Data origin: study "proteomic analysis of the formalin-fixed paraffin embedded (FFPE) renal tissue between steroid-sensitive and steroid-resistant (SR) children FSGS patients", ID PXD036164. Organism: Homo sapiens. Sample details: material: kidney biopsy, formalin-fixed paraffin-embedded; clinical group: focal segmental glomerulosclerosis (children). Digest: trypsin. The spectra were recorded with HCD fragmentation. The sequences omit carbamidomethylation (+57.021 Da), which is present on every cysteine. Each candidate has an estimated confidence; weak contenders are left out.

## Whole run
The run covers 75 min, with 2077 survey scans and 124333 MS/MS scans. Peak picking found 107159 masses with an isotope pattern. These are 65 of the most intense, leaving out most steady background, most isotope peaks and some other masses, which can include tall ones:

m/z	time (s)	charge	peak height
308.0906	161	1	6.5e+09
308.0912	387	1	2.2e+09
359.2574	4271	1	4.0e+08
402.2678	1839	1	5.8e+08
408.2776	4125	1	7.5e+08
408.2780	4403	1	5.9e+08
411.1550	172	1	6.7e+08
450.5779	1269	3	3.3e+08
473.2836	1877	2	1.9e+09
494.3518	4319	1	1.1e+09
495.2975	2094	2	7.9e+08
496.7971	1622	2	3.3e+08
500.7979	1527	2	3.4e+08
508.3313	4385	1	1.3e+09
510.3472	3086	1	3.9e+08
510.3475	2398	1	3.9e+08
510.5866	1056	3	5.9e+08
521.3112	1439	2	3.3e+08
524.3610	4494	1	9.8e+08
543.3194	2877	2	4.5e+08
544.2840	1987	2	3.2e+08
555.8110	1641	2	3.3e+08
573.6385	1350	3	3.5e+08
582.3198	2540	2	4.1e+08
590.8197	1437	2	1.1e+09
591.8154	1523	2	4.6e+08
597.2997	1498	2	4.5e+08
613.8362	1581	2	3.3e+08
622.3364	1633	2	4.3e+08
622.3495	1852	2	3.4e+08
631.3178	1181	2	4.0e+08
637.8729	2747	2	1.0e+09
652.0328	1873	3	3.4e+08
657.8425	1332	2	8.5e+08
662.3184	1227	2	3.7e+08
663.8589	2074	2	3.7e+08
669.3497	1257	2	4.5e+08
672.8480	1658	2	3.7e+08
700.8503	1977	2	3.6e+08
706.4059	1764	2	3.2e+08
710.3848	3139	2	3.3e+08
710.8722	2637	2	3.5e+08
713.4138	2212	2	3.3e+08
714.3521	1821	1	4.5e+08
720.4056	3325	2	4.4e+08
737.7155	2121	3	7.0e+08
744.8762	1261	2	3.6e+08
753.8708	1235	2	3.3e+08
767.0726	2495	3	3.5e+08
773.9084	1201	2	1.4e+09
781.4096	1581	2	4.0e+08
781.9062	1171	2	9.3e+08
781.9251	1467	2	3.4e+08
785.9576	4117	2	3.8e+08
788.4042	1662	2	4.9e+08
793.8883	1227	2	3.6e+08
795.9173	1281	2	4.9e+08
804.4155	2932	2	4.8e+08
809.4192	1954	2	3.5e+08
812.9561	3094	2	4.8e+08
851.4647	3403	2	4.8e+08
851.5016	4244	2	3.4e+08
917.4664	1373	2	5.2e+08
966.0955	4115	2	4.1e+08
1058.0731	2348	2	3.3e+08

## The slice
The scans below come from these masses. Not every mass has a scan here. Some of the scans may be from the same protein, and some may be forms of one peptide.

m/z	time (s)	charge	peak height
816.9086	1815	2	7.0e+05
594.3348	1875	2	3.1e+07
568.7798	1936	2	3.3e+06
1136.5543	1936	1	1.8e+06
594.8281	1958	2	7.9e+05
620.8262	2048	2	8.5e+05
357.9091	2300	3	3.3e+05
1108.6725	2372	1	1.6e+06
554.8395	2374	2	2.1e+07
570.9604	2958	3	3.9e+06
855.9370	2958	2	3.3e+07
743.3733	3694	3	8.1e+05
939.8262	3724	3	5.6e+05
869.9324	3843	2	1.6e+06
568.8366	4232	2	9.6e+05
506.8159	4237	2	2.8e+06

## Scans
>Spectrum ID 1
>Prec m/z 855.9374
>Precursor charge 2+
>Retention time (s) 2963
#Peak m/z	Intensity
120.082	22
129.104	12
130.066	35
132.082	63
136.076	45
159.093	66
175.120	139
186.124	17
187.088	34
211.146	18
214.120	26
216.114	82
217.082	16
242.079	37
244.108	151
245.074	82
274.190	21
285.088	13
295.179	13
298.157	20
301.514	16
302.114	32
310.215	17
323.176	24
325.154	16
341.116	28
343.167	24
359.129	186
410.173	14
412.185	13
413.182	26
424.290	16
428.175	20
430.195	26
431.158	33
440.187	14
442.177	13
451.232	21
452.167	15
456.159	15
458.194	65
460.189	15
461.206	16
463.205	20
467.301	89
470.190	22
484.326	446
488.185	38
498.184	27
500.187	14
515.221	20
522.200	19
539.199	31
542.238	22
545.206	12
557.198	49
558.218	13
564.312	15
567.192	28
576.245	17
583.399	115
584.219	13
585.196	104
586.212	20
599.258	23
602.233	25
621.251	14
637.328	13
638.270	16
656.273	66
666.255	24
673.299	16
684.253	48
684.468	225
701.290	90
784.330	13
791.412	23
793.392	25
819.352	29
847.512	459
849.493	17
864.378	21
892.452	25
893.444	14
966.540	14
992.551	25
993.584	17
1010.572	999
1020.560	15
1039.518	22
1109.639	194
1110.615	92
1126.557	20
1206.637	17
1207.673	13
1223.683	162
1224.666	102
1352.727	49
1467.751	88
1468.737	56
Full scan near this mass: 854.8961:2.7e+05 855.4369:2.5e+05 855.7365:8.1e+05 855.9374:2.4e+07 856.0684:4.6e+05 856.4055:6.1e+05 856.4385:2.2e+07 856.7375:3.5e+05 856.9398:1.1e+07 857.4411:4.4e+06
Suggested sequence: GWDENVYYTVPLVR (prob. 0.99)
Marked peaks: 136.076 Imm-Y, 159.093 Imm-W, 175.120 y1, 186.124 int(NV-28), 211.146 int(PL), 214.120 int(NV), 216.114 a2, 244.108 b2, 274.190 y2, 302.114 int(WD), 310.215 int(VPL), 431.158 int(WDE), 458.194 int(DENV), 467.301 y4-17, 484.326 y4, 488.185 b4, 545.206 int(WDEN), 583.399 y5, 584.219 b5-18, 585.196 b5-17, 673.299 a6, 701.290 b6, 847.512 y7, 992.551 y8-18, 1010.572 y8, 1109.639 y9, 1223.683 y10, 1352.727 y11, 1467.751 y12

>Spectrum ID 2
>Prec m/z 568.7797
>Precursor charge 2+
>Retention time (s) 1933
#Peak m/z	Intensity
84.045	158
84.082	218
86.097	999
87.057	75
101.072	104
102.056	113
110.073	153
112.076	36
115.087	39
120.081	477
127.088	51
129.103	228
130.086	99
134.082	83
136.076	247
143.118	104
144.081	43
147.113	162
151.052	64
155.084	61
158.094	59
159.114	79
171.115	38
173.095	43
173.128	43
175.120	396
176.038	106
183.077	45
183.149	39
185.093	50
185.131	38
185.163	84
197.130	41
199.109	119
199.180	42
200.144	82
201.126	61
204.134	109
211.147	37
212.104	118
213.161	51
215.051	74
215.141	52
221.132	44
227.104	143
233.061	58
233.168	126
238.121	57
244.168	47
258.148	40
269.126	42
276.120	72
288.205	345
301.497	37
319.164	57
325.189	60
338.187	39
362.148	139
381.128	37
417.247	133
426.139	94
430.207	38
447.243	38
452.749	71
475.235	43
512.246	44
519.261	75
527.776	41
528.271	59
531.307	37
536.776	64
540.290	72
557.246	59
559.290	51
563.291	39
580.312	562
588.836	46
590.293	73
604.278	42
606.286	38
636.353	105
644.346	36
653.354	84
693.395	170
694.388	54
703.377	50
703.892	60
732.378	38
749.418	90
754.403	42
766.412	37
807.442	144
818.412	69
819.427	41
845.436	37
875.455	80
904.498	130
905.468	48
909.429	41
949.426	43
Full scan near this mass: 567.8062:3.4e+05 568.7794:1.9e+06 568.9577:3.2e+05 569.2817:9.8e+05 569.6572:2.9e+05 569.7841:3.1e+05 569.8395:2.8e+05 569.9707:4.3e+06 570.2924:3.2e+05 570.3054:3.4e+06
Suggested sequence: [Formyl]-M[Oxidation]GPNIYELR (prob. 0.90)
Marked peaks: 84.045 Imm-E-18, 86.097 Imm-L/I, 87.057 Imm-N, 102.056 Imm-E, 136.076 Imm-Y, 158.094 y1-17, 175.120 y1, 176.038 b1, 215.051 b2-18, 233.061 b2, 269.126 int(GPN), 288.205 y2, 325.189 int(PNI), 417.247 y3, 452.749 y7^2+, 536.776 prec-64^2+, 557.246 b5, 563.291 y4-17, 580.312 y4, 693.395 y5, 807.442 y6, 904.498 y7

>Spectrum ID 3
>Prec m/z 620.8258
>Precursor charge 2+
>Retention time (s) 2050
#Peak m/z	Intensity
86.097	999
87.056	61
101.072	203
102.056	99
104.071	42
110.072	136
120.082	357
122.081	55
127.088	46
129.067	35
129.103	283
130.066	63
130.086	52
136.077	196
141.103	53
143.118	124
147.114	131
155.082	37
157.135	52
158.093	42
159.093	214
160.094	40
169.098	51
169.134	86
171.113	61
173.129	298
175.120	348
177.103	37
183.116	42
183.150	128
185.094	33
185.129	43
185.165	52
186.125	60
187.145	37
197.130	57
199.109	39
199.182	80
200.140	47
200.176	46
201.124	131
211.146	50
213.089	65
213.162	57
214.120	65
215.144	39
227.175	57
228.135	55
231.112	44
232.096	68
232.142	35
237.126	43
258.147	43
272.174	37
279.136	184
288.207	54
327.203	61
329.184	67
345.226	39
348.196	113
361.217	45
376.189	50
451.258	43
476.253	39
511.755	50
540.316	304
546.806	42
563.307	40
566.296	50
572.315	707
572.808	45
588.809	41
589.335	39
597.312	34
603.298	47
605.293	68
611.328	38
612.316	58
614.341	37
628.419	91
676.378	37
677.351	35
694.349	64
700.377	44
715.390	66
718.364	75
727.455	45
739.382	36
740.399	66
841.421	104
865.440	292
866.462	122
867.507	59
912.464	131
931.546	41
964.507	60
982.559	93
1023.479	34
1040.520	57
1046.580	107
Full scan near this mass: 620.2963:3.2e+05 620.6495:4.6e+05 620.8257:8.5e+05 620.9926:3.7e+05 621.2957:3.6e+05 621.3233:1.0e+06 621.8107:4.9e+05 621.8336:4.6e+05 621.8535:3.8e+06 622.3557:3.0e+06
Suggested sequence: SLQAFQDYIR (prob. 0.99)
Marked peaks: 86.097 Imm-L/I, 101.072 Imm-Q, 120.082 Imm-F, 136.077 Imm-Y, 158.093 y1-17, 173.129 a2, 175.120 y1, 183.116 b2-18, 201.124 b2, 288.207 y2, 329.184 b3, 511.755 y8-18^2+, 566.296 y4, 612.316 prec-17^2+, 694.349 y5, 841.421 y6, 912.464 y7, 1023.479 y8-17, 1040.520 y8

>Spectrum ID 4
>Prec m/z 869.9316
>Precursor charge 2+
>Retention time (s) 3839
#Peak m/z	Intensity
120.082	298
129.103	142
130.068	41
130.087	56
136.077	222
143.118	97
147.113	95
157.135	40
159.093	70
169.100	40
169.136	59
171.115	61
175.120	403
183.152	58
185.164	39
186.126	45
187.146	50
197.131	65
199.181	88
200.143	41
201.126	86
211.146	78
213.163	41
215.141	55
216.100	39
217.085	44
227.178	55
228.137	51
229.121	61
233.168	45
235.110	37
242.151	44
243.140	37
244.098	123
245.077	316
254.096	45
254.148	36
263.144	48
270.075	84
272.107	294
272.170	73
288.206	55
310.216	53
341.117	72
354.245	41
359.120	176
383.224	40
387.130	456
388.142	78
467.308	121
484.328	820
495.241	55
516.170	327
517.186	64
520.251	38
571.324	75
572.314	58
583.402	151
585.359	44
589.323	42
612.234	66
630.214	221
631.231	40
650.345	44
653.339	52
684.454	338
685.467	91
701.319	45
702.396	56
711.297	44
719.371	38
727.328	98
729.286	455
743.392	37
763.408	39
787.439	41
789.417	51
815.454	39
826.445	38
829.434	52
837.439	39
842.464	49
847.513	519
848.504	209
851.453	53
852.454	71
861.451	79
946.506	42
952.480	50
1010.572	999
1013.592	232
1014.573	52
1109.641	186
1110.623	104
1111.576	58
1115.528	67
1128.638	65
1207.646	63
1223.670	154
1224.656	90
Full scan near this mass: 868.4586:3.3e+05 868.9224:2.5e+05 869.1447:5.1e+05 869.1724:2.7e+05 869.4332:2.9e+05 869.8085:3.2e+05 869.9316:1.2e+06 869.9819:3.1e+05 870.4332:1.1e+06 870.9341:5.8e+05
Against scan 1, this peptide measures about 27.99 Da heavier. The peaks in common include that scan's y1, y4, y5, y7, y8, y9 and y10. Moved by the same mass: scan 1's b4 to 516.170, b6 to 729.286.
Suggested sequence: [Formyl]-GWDENVYYTVPLVR (prob. 0.90)
Marked peaks: 136.077 Imm-Y, 159.093 Imm-W, 169.136 int(VP-28), 175.120 y1, 183.152 int(PL-28), 185.164 int(LV-28), 197.131 int(VP), 201.126 int(TV), 211.146 int(PL), 213.163 int(LV), 245.077 int(DE), 254.096 b2-18, 272.107 b2, 310.216 int(VPL), 359.120 int(DEN), 387.130 b3, 484.328 y4, 516.170 b4, 583.402 y5, 630.214 b5, 729.286 b6, 847.513 y7, 1010.572 y8, 1109.641 y9, 1223.670 y10

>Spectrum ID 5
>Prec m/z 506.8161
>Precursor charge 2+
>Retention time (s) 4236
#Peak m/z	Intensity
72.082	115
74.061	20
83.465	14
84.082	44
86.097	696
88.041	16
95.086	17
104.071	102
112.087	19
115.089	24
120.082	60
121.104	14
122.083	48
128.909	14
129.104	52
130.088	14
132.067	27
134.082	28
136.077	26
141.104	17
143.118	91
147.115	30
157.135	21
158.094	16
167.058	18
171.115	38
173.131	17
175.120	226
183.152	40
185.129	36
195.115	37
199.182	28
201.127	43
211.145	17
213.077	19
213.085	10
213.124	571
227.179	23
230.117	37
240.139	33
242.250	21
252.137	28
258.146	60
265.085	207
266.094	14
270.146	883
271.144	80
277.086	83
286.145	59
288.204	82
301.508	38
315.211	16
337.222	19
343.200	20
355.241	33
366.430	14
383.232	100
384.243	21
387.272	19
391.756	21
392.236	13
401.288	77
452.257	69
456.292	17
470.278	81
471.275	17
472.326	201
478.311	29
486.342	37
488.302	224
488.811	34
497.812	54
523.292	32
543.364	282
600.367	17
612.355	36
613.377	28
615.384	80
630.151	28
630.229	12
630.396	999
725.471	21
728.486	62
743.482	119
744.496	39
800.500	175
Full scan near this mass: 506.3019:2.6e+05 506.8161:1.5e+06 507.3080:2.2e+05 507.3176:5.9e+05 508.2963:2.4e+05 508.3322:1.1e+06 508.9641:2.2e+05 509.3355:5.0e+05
Suggested sequence: [Formyl]-LAGLSAALLR (prob. 0.85)
Marked peaks: 86.097 Imm-L/I, 112.087 Imm-R-17, 143.118 int(GL-28), 158.094 y1-17, 171.115 int(GL), 175.120 y1, 185.129 a2, 195.115 b2-18, 213.124 b2, 230.117 int(SAA), 252.137 b3-18, 258.146 int(GLS), 270.146 b3, 288.204 y2, 343.200 int(LSAA), 383.232 b4, 401.288 y3, 452.257 b5-18, 472.326 y4, 497.812 prec-18^2+, 523.292 b6-18, 543.364 y5, 630.396 y6, 725.471 y7-18, 743.482 y7, 800.500 y8

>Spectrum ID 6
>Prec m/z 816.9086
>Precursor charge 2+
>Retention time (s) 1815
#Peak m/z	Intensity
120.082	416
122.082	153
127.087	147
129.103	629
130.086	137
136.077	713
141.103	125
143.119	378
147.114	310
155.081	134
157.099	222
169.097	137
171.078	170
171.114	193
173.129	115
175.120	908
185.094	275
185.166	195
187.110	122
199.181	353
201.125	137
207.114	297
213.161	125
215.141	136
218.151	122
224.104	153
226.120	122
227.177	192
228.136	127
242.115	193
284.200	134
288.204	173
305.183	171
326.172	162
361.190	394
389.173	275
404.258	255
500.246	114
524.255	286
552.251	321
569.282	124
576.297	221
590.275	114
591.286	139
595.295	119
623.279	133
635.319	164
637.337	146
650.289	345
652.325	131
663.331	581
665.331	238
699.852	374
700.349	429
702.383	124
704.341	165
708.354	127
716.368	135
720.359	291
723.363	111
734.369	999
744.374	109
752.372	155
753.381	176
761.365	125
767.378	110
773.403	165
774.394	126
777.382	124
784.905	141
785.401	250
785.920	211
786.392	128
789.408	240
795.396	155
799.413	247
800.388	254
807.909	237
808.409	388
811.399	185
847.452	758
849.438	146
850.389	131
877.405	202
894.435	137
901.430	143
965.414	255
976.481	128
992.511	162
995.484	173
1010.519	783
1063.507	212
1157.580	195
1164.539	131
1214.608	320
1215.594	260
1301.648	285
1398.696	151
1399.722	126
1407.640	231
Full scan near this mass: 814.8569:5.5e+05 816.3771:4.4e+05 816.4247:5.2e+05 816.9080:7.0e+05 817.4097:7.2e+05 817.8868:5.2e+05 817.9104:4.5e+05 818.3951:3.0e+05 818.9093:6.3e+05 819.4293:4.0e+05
Suggested sequence: unidentified

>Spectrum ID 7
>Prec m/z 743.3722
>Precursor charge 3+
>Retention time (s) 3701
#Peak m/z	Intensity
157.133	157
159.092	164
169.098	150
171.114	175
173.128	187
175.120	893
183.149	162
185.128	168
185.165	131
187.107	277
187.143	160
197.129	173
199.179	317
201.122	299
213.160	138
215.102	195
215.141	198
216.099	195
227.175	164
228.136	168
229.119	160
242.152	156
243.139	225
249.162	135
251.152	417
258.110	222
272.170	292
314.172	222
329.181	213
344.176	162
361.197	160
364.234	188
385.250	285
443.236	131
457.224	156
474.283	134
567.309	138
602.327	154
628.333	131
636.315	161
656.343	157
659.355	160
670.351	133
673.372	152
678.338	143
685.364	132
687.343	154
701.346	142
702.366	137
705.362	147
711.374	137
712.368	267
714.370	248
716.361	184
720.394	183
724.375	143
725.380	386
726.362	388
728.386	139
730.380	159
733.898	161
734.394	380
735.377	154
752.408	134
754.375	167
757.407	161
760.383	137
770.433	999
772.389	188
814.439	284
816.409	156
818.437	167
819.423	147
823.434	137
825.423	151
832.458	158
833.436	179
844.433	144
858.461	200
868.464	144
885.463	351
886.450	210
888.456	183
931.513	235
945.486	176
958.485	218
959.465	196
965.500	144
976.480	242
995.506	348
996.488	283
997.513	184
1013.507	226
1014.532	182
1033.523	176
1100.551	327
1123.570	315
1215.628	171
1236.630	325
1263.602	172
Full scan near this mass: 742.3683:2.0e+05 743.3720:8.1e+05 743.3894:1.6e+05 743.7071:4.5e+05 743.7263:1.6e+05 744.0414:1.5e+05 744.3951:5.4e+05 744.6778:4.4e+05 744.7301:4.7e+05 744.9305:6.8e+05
Suggested sequence: AADVGLAGYFYSQDPAQIWR (prob. 0.99)
Marked peaks: 159.092 Imm-W, 175.120 y1, 242.152 int(GLA), 258.110 b3, 344.176 y2-17, 361.197 y2, 443.236 y7^2+, 474.283 y3, 656.343 y5-17, 673.372 y5, 770.433 y6, 885.463 y7, 995.506 y8-18, 996.488 y8-17, 1013.507 y8, 1100.551 y9, 1263.602 y10

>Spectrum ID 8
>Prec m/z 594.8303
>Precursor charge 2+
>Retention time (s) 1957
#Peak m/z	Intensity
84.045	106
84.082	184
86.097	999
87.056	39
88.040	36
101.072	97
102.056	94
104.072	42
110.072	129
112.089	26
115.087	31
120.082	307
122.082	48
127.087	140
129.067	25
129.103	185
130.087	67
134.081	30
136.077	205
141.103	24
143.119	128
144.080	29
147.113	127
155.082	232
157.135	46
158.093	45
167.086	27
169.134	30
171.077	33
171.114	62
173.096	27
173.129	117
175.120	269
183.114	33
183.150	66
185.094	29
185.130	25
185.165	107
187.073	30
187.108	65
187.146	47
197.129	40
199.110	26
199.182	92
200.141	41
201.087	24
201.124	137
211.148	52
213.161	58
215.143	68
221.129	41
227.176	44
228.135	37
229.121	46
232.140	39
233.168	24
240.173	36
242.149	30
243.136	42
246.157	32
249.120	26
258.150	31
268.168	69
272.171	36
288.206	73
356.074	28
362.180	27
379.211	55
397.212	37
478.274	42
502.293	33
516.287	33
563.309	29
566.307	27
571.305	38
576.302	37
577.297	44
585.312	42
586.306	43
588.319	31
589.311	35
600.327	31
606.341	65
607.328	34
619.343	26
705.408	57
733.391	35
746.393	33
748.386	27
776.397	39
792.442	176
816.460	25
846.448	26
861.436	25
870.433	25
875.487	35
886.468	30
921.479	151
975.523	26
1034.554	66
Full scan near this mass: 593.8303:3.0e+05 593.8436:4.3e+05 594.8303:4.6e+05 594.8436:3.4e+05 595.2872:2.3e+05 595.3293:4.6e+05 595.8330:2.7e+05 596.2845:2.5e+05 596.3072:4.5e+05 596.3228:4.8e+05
Suggested sequence: GPLQ[Deamidated]SVQVFGR (prob. 0.99)
Marked peaks: 84.045 Imm-Q-17, 86.097 Imm-L/I, 101.072 Imm-Q, 120.082 Imm-F, 127.087 a2, 155.082 b2, 158.093 y1-17, 175.120 y1, 187.108 int(SV), 200.141 int(VQ-28), 228.135 int(VQ), 232.140 y2, 240.173 a3, 243.136 int(LQ[Deamidated]), 268.168 b3, 362.180 y3-17, 379.211 y3, 397.212 b4, 478.274 y4, 566.307 y10^2+, 586.306 prec-17^2+, 589.311 y5-17, 606.341 y5, 705.408 y6, 792.442 y7, 921.479 y8, 1034.554 y9

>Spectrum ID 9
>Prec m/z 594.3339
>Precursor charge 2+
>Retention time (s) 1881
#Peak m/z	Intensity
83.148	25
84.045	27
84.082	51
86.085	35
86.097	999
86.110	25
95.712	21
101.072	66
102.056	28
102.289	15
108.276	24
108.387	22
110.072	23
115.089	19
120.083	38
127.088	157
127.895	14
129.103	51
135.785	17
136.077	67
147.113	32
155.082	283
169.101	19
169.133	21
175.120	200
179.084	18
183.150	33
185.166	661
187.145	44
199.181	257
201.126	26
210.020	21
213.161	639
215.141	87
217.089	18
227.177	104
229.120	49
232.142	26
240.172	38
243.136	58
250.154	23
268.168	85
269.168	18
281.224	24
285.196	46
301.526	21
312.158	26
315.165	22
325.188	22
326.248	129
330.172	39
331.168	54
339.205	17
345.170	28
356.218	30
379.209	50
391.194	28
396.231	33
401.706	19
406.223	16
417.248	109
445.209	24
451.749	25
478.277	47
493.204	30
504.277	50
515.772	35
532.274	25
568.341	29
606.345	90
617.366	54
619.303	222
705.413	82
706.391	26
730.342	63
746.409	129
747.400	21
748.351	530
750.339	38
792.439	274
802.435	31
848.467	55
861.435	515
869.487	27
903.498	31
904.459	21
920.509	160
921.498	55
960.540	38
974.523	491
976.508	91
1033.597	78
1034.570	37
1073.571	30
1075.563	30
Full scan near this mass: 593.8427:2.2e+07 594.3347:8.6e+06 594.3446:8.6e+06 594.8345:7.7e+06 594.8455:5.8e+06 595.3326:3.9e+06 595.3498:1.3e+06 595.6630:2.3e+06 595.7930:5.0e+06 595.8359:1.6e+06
Relative to scan 8, this peptide measures about 0.99 Da lighter. Recurring here: scan 8's b3, y1, y2, y3, y4, y5, y6 and y7.
Suggested sequence: GPLQSVQVFGR (prob. 0.99)
Marked peaks: 84.045 Imm-Q-17, 86.097 Imm-L/I, 101.072 Imm-Q, 120.083 Imm-F, 127.088 a2, 155.082 b2, 175.120 y1, 232.142 y2, 240.172 a3, 250.154 b3-18, 268.168 b3, 339.205 int(PLQ), 379.209 y3, 396.231 b4, 451.749 y8-18^2+, 478.277 y4, 606.345 y5, 705.413 y6, 792.439 y7, 920.509 y8, 1033.597 y9

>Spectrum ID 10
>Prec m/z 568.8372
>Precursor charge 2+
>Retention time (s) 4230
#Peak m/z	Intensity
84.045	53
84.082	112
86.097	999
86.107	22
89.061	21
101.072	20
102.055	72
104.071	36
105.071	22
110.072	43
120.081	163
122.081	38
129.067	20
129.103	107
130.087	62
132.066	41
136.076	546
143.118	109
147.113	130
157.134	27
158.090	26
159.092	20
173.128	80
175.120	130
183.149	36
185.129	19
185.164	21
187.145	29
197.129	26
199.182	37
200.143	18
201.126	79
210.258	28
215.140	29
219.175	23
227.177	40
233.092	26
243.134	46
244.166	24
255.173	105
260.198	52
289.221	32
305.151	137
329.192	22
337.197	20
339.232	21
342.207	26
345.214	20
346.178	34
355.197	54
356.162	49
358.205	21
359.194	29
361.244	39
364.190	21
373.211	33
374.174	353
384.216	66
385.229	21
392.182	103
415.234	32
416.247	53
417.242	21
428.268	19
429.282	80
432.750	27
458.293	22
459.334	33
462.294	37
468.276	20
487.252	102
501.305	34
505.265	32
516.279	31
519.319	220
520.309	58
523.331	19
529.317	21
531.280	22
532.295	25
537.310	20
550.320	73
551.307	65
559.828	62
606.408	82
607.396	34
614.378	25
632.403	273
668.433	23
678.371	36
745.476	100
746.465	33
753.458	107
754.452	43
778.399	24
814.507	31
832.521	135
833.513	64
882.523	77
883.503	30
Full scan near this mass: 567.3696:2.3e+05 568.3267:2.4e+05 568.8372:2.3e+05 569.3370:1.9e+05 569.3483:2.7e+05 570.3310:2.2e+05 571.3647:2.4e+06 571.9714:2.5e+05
Suggested sequence: [Formyl]-LYSILGTTLK (prob. 0.85)
Marked peaks: 84.082 Imm-K-17, 86.097 Imm-L/I, 129.103 y1-18, 130.087 y1-17, 136.076 Imm-Y, 147.113 y1, 173.128 int(SI-28), 187.145 int(TL-28), 197.129 int(TL-18), 199.182 int(IL-28), 201.126 int(SI), 215.140 int(TL), 227.177 int(IL), 260.198 y2, 305.151 b2, 361.244 y3, 364.190 a3, 373.211 int(LGTT), 374.174 b3-18, 392.182 b3, 462.294 y4, 487.252 b4-18, 501.305 y5-18, 505.265 b4, 519.319 y5, 559.828 prec-18^2+, 614.378 y6-18, 632.403 y6, 745.476 y7, 814.507 y8-18, 832.521 y8

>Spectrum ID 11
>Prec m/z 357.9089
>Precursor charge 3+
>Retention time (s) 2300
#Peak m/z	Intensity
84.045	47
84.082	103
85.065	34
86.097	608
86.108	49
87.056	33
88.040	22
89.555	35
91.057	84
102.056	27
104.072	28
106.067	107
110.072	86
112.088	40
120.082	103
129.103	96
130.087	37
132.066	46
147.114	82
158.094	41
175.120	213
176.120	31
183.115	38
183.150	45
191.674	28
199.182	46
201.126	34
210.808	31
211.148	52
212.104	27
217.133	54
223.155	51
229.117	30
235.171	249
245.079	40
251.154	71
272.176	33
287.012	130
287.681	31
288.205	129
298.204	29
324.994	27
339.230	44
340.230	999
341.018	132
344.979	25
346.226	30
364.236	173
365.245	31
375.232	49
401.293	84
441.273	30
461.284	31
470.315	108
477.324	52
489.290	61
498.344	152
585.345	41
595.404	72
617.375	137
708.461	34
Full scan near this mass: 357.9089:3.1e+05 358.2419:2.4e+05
Suggested sequence: IIHLPPLIR (prob. 0.99)
Marked peaks: 86.097 Imm-L/I, 110.072 Imm-H, 112.088 Imm-R-17, 158.094 y1-17, 175.120 y1, 199.182 a2, 288.205 y2, 298.204 y5^2+, 346.226 b3-18, 364.236 b3, 401.293 y3, 477.324 b4, 498.344 y4, 595.404 y5

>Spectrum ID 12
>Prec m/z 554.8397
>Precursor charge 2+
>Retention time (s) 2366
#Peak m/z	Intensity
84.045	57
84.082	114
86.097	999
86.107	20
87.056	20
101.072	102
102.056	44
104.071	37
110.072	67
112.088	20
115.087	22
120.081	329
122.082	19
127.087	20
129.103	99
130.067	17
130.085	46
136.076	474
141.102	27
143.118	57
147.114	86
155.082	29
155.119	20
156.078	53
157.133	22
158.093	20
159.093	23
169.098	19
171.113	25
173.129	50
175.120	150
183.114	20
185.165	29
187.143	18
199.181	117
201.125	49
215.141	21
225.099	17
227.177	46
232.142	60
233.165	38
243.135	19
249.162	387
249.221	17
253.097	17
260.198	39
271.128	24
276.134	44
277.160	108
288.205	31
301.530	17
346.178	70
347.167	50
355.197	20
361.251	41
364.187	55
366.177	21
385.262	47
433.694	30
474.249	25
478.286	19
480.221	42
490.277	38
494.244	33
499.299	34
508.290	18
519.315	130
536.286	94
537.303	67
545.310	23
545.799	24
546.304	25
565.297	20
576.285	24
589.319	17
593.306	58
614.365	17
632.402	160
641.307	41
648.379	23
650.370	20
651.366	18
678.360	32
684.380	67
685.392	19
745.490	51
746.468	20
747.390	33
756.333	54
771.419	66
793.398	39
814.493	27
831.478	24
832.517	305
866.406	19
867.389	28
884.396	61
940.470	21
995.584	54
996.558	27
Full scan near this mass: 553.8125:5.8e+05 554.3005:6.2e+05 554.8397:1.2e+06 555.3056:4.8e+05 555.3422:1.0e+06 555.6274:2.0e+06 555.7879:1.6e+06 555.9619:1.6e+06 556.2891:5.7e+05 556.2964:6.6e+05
Relative to scan 10, the neutral mass is about 28.00 Da lighter. The peaks in common include scan 10's y1, y2, y3, y5, y6, y7 and y8. Moved by the same mass: that scan's b2 to 277.160, b3 to 364.187.
Suggested sequence: LYSILGTTLK (prob. 0.99)
Marked peaks: 84.082 Imm-K-17, 86.097 Imm-L/I, 129.103 y1-18, 130.085 y1-17, 136.076 Imm-Y, 143.118 int(LG-28), 147.114 y1, 171.113 int(LG), 173.129 int(SI-28), 183.114 int(SI-18), 199.181 int(IL-28), 201.125 int(SI), 215.141 int(TL), 227.177 int(IL), 249.162 a2, 260.198 y2, 277.160 b2, 346.178 b3-18, 361.251 y3, 364.187 b3, 519.315 y5, 632.402 y6, 745.490 y7, 814.493 y8-18, 831.478 b8-18, 832.517 y8, 995.584 y9
Likely interfering peptide: DHINLPGFSGQNPLR (3+), giving 175.120 y1, 253.097 b2, 288.205 y2, 366.177 b3, 385.262 y3, 480.221 b4, 499.299 y4, 593.306 b5, 684.380 y6, 771.419 y7

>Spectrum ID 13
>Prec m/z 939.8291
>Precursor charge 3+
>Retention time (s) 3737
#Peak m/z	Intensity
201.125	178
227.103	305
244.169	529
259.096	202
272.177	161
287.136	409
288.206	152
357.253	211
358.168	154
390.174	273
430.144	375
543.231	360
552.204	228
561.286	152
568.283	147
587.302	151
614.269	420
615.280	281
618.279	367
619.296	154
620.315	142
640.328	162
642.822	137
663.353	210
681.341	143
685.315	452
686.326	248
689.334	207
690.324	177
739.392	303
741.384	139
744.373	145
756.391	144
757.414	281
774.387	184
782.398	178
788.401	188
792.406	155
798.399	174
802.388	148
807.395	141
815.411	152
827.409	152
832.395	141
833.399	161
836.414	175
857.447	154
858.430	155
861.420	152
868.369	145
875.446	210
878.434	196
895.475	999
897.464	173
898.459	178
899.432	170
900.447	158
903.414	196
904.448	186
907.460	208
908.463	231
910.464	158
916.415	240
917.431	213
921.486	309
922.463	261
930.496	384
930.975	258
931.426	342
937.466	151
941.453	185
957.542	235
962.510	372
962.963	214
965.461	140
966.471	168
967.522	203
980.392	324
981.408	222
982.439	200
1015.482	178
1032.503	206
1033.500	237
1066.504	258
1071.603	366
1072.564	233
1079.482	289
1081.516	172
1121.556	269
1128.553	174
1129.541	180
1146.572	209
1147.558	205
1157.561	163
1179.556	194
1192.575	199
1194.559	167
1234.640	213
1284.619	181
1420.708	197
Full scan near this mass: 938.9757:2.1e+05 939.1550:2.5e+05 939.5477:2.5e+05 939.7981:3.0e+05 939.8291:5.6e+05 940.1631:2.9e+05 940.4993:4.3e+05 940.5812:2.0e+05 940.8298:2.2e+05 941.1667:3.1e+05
Suggested sequence: IQFHNVK[Formyl]PEYLDAYNSLTEAVLPK (prob. 0.90)
Marked peaks: 244.169 y2, 357.253 y3, 561.286 b9^2+, 640.328 b5, 642.822 b10^2+, 739.392 b6, 792.406 b13^2+, 895.475 b7, 904.448 y16-18^2+, 965.461 b16-18^2+, 1071.603 y10, 1081.516 b18^2+, 1121.556 b9, 1146.572 y20^2+, 1284.619 b10, 1420.708 y13

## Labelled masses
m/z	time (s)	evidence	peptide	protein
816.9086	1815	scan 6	unlabelled	-
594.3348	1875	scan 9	GPLQSVQVFGR	RPS16
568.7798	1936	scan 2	[Formyl]-M[Oxidation]GPNIYELR	NIPSNAP1
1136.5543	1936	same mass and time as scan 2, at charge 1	[Formyl]-M[Oxidation]GPNIYELR	NIPSNAP1
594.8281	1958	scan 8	GPLQ[Deamidated]SVQVFGR	RPS16
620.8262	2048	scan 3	SLQAFQDYIR	RIGI
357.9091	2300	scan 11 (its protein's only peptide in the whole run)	IIHLPPLIR	ILDR1 (rests on one peptide)
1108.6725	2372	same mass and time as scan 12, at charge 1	LYSILGTTLK	WDR1
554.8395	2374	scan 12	LYSILGTTLK	WDR1
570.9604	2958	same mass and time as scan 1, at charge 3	GWDENVYYTVPLVR	NIPSNAP1
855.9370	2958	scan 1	GWDENVYYTVPLVR	NIPSNAP1
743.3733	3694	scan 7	AADVGLAGYFYSQDPAQIWR	ALDH5A1
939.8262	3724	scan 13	IQFHNVK[Formyl]PEYLDAYNSLTEAVLPK	NIPSNAP1
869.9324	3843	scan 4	[Formyl]-GWDENVYYTVPLVR	NIPSNAP1
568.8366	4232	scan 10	[Formyl]-LYSILGTTLK	WDR1
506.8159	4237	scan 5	[Formyl]-LAGLSAALLR	ALDH5A1

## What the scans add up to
- Scans 1, 2, 4 and 13: 3 peptides of Protein NipSnap homolog 1 (NIPSNAP1, Q9BPW8). These scans cover residues 74-97, 180-188 and 255-268 of its 284 residues.
- Scans 5 and 7: 2 peptides of Succinate-semialdehyde dehydrogenase, mitochondrial (ALDH5A1, P51649). These scans cover residues 51-60 and 461-480 of its 535 residues.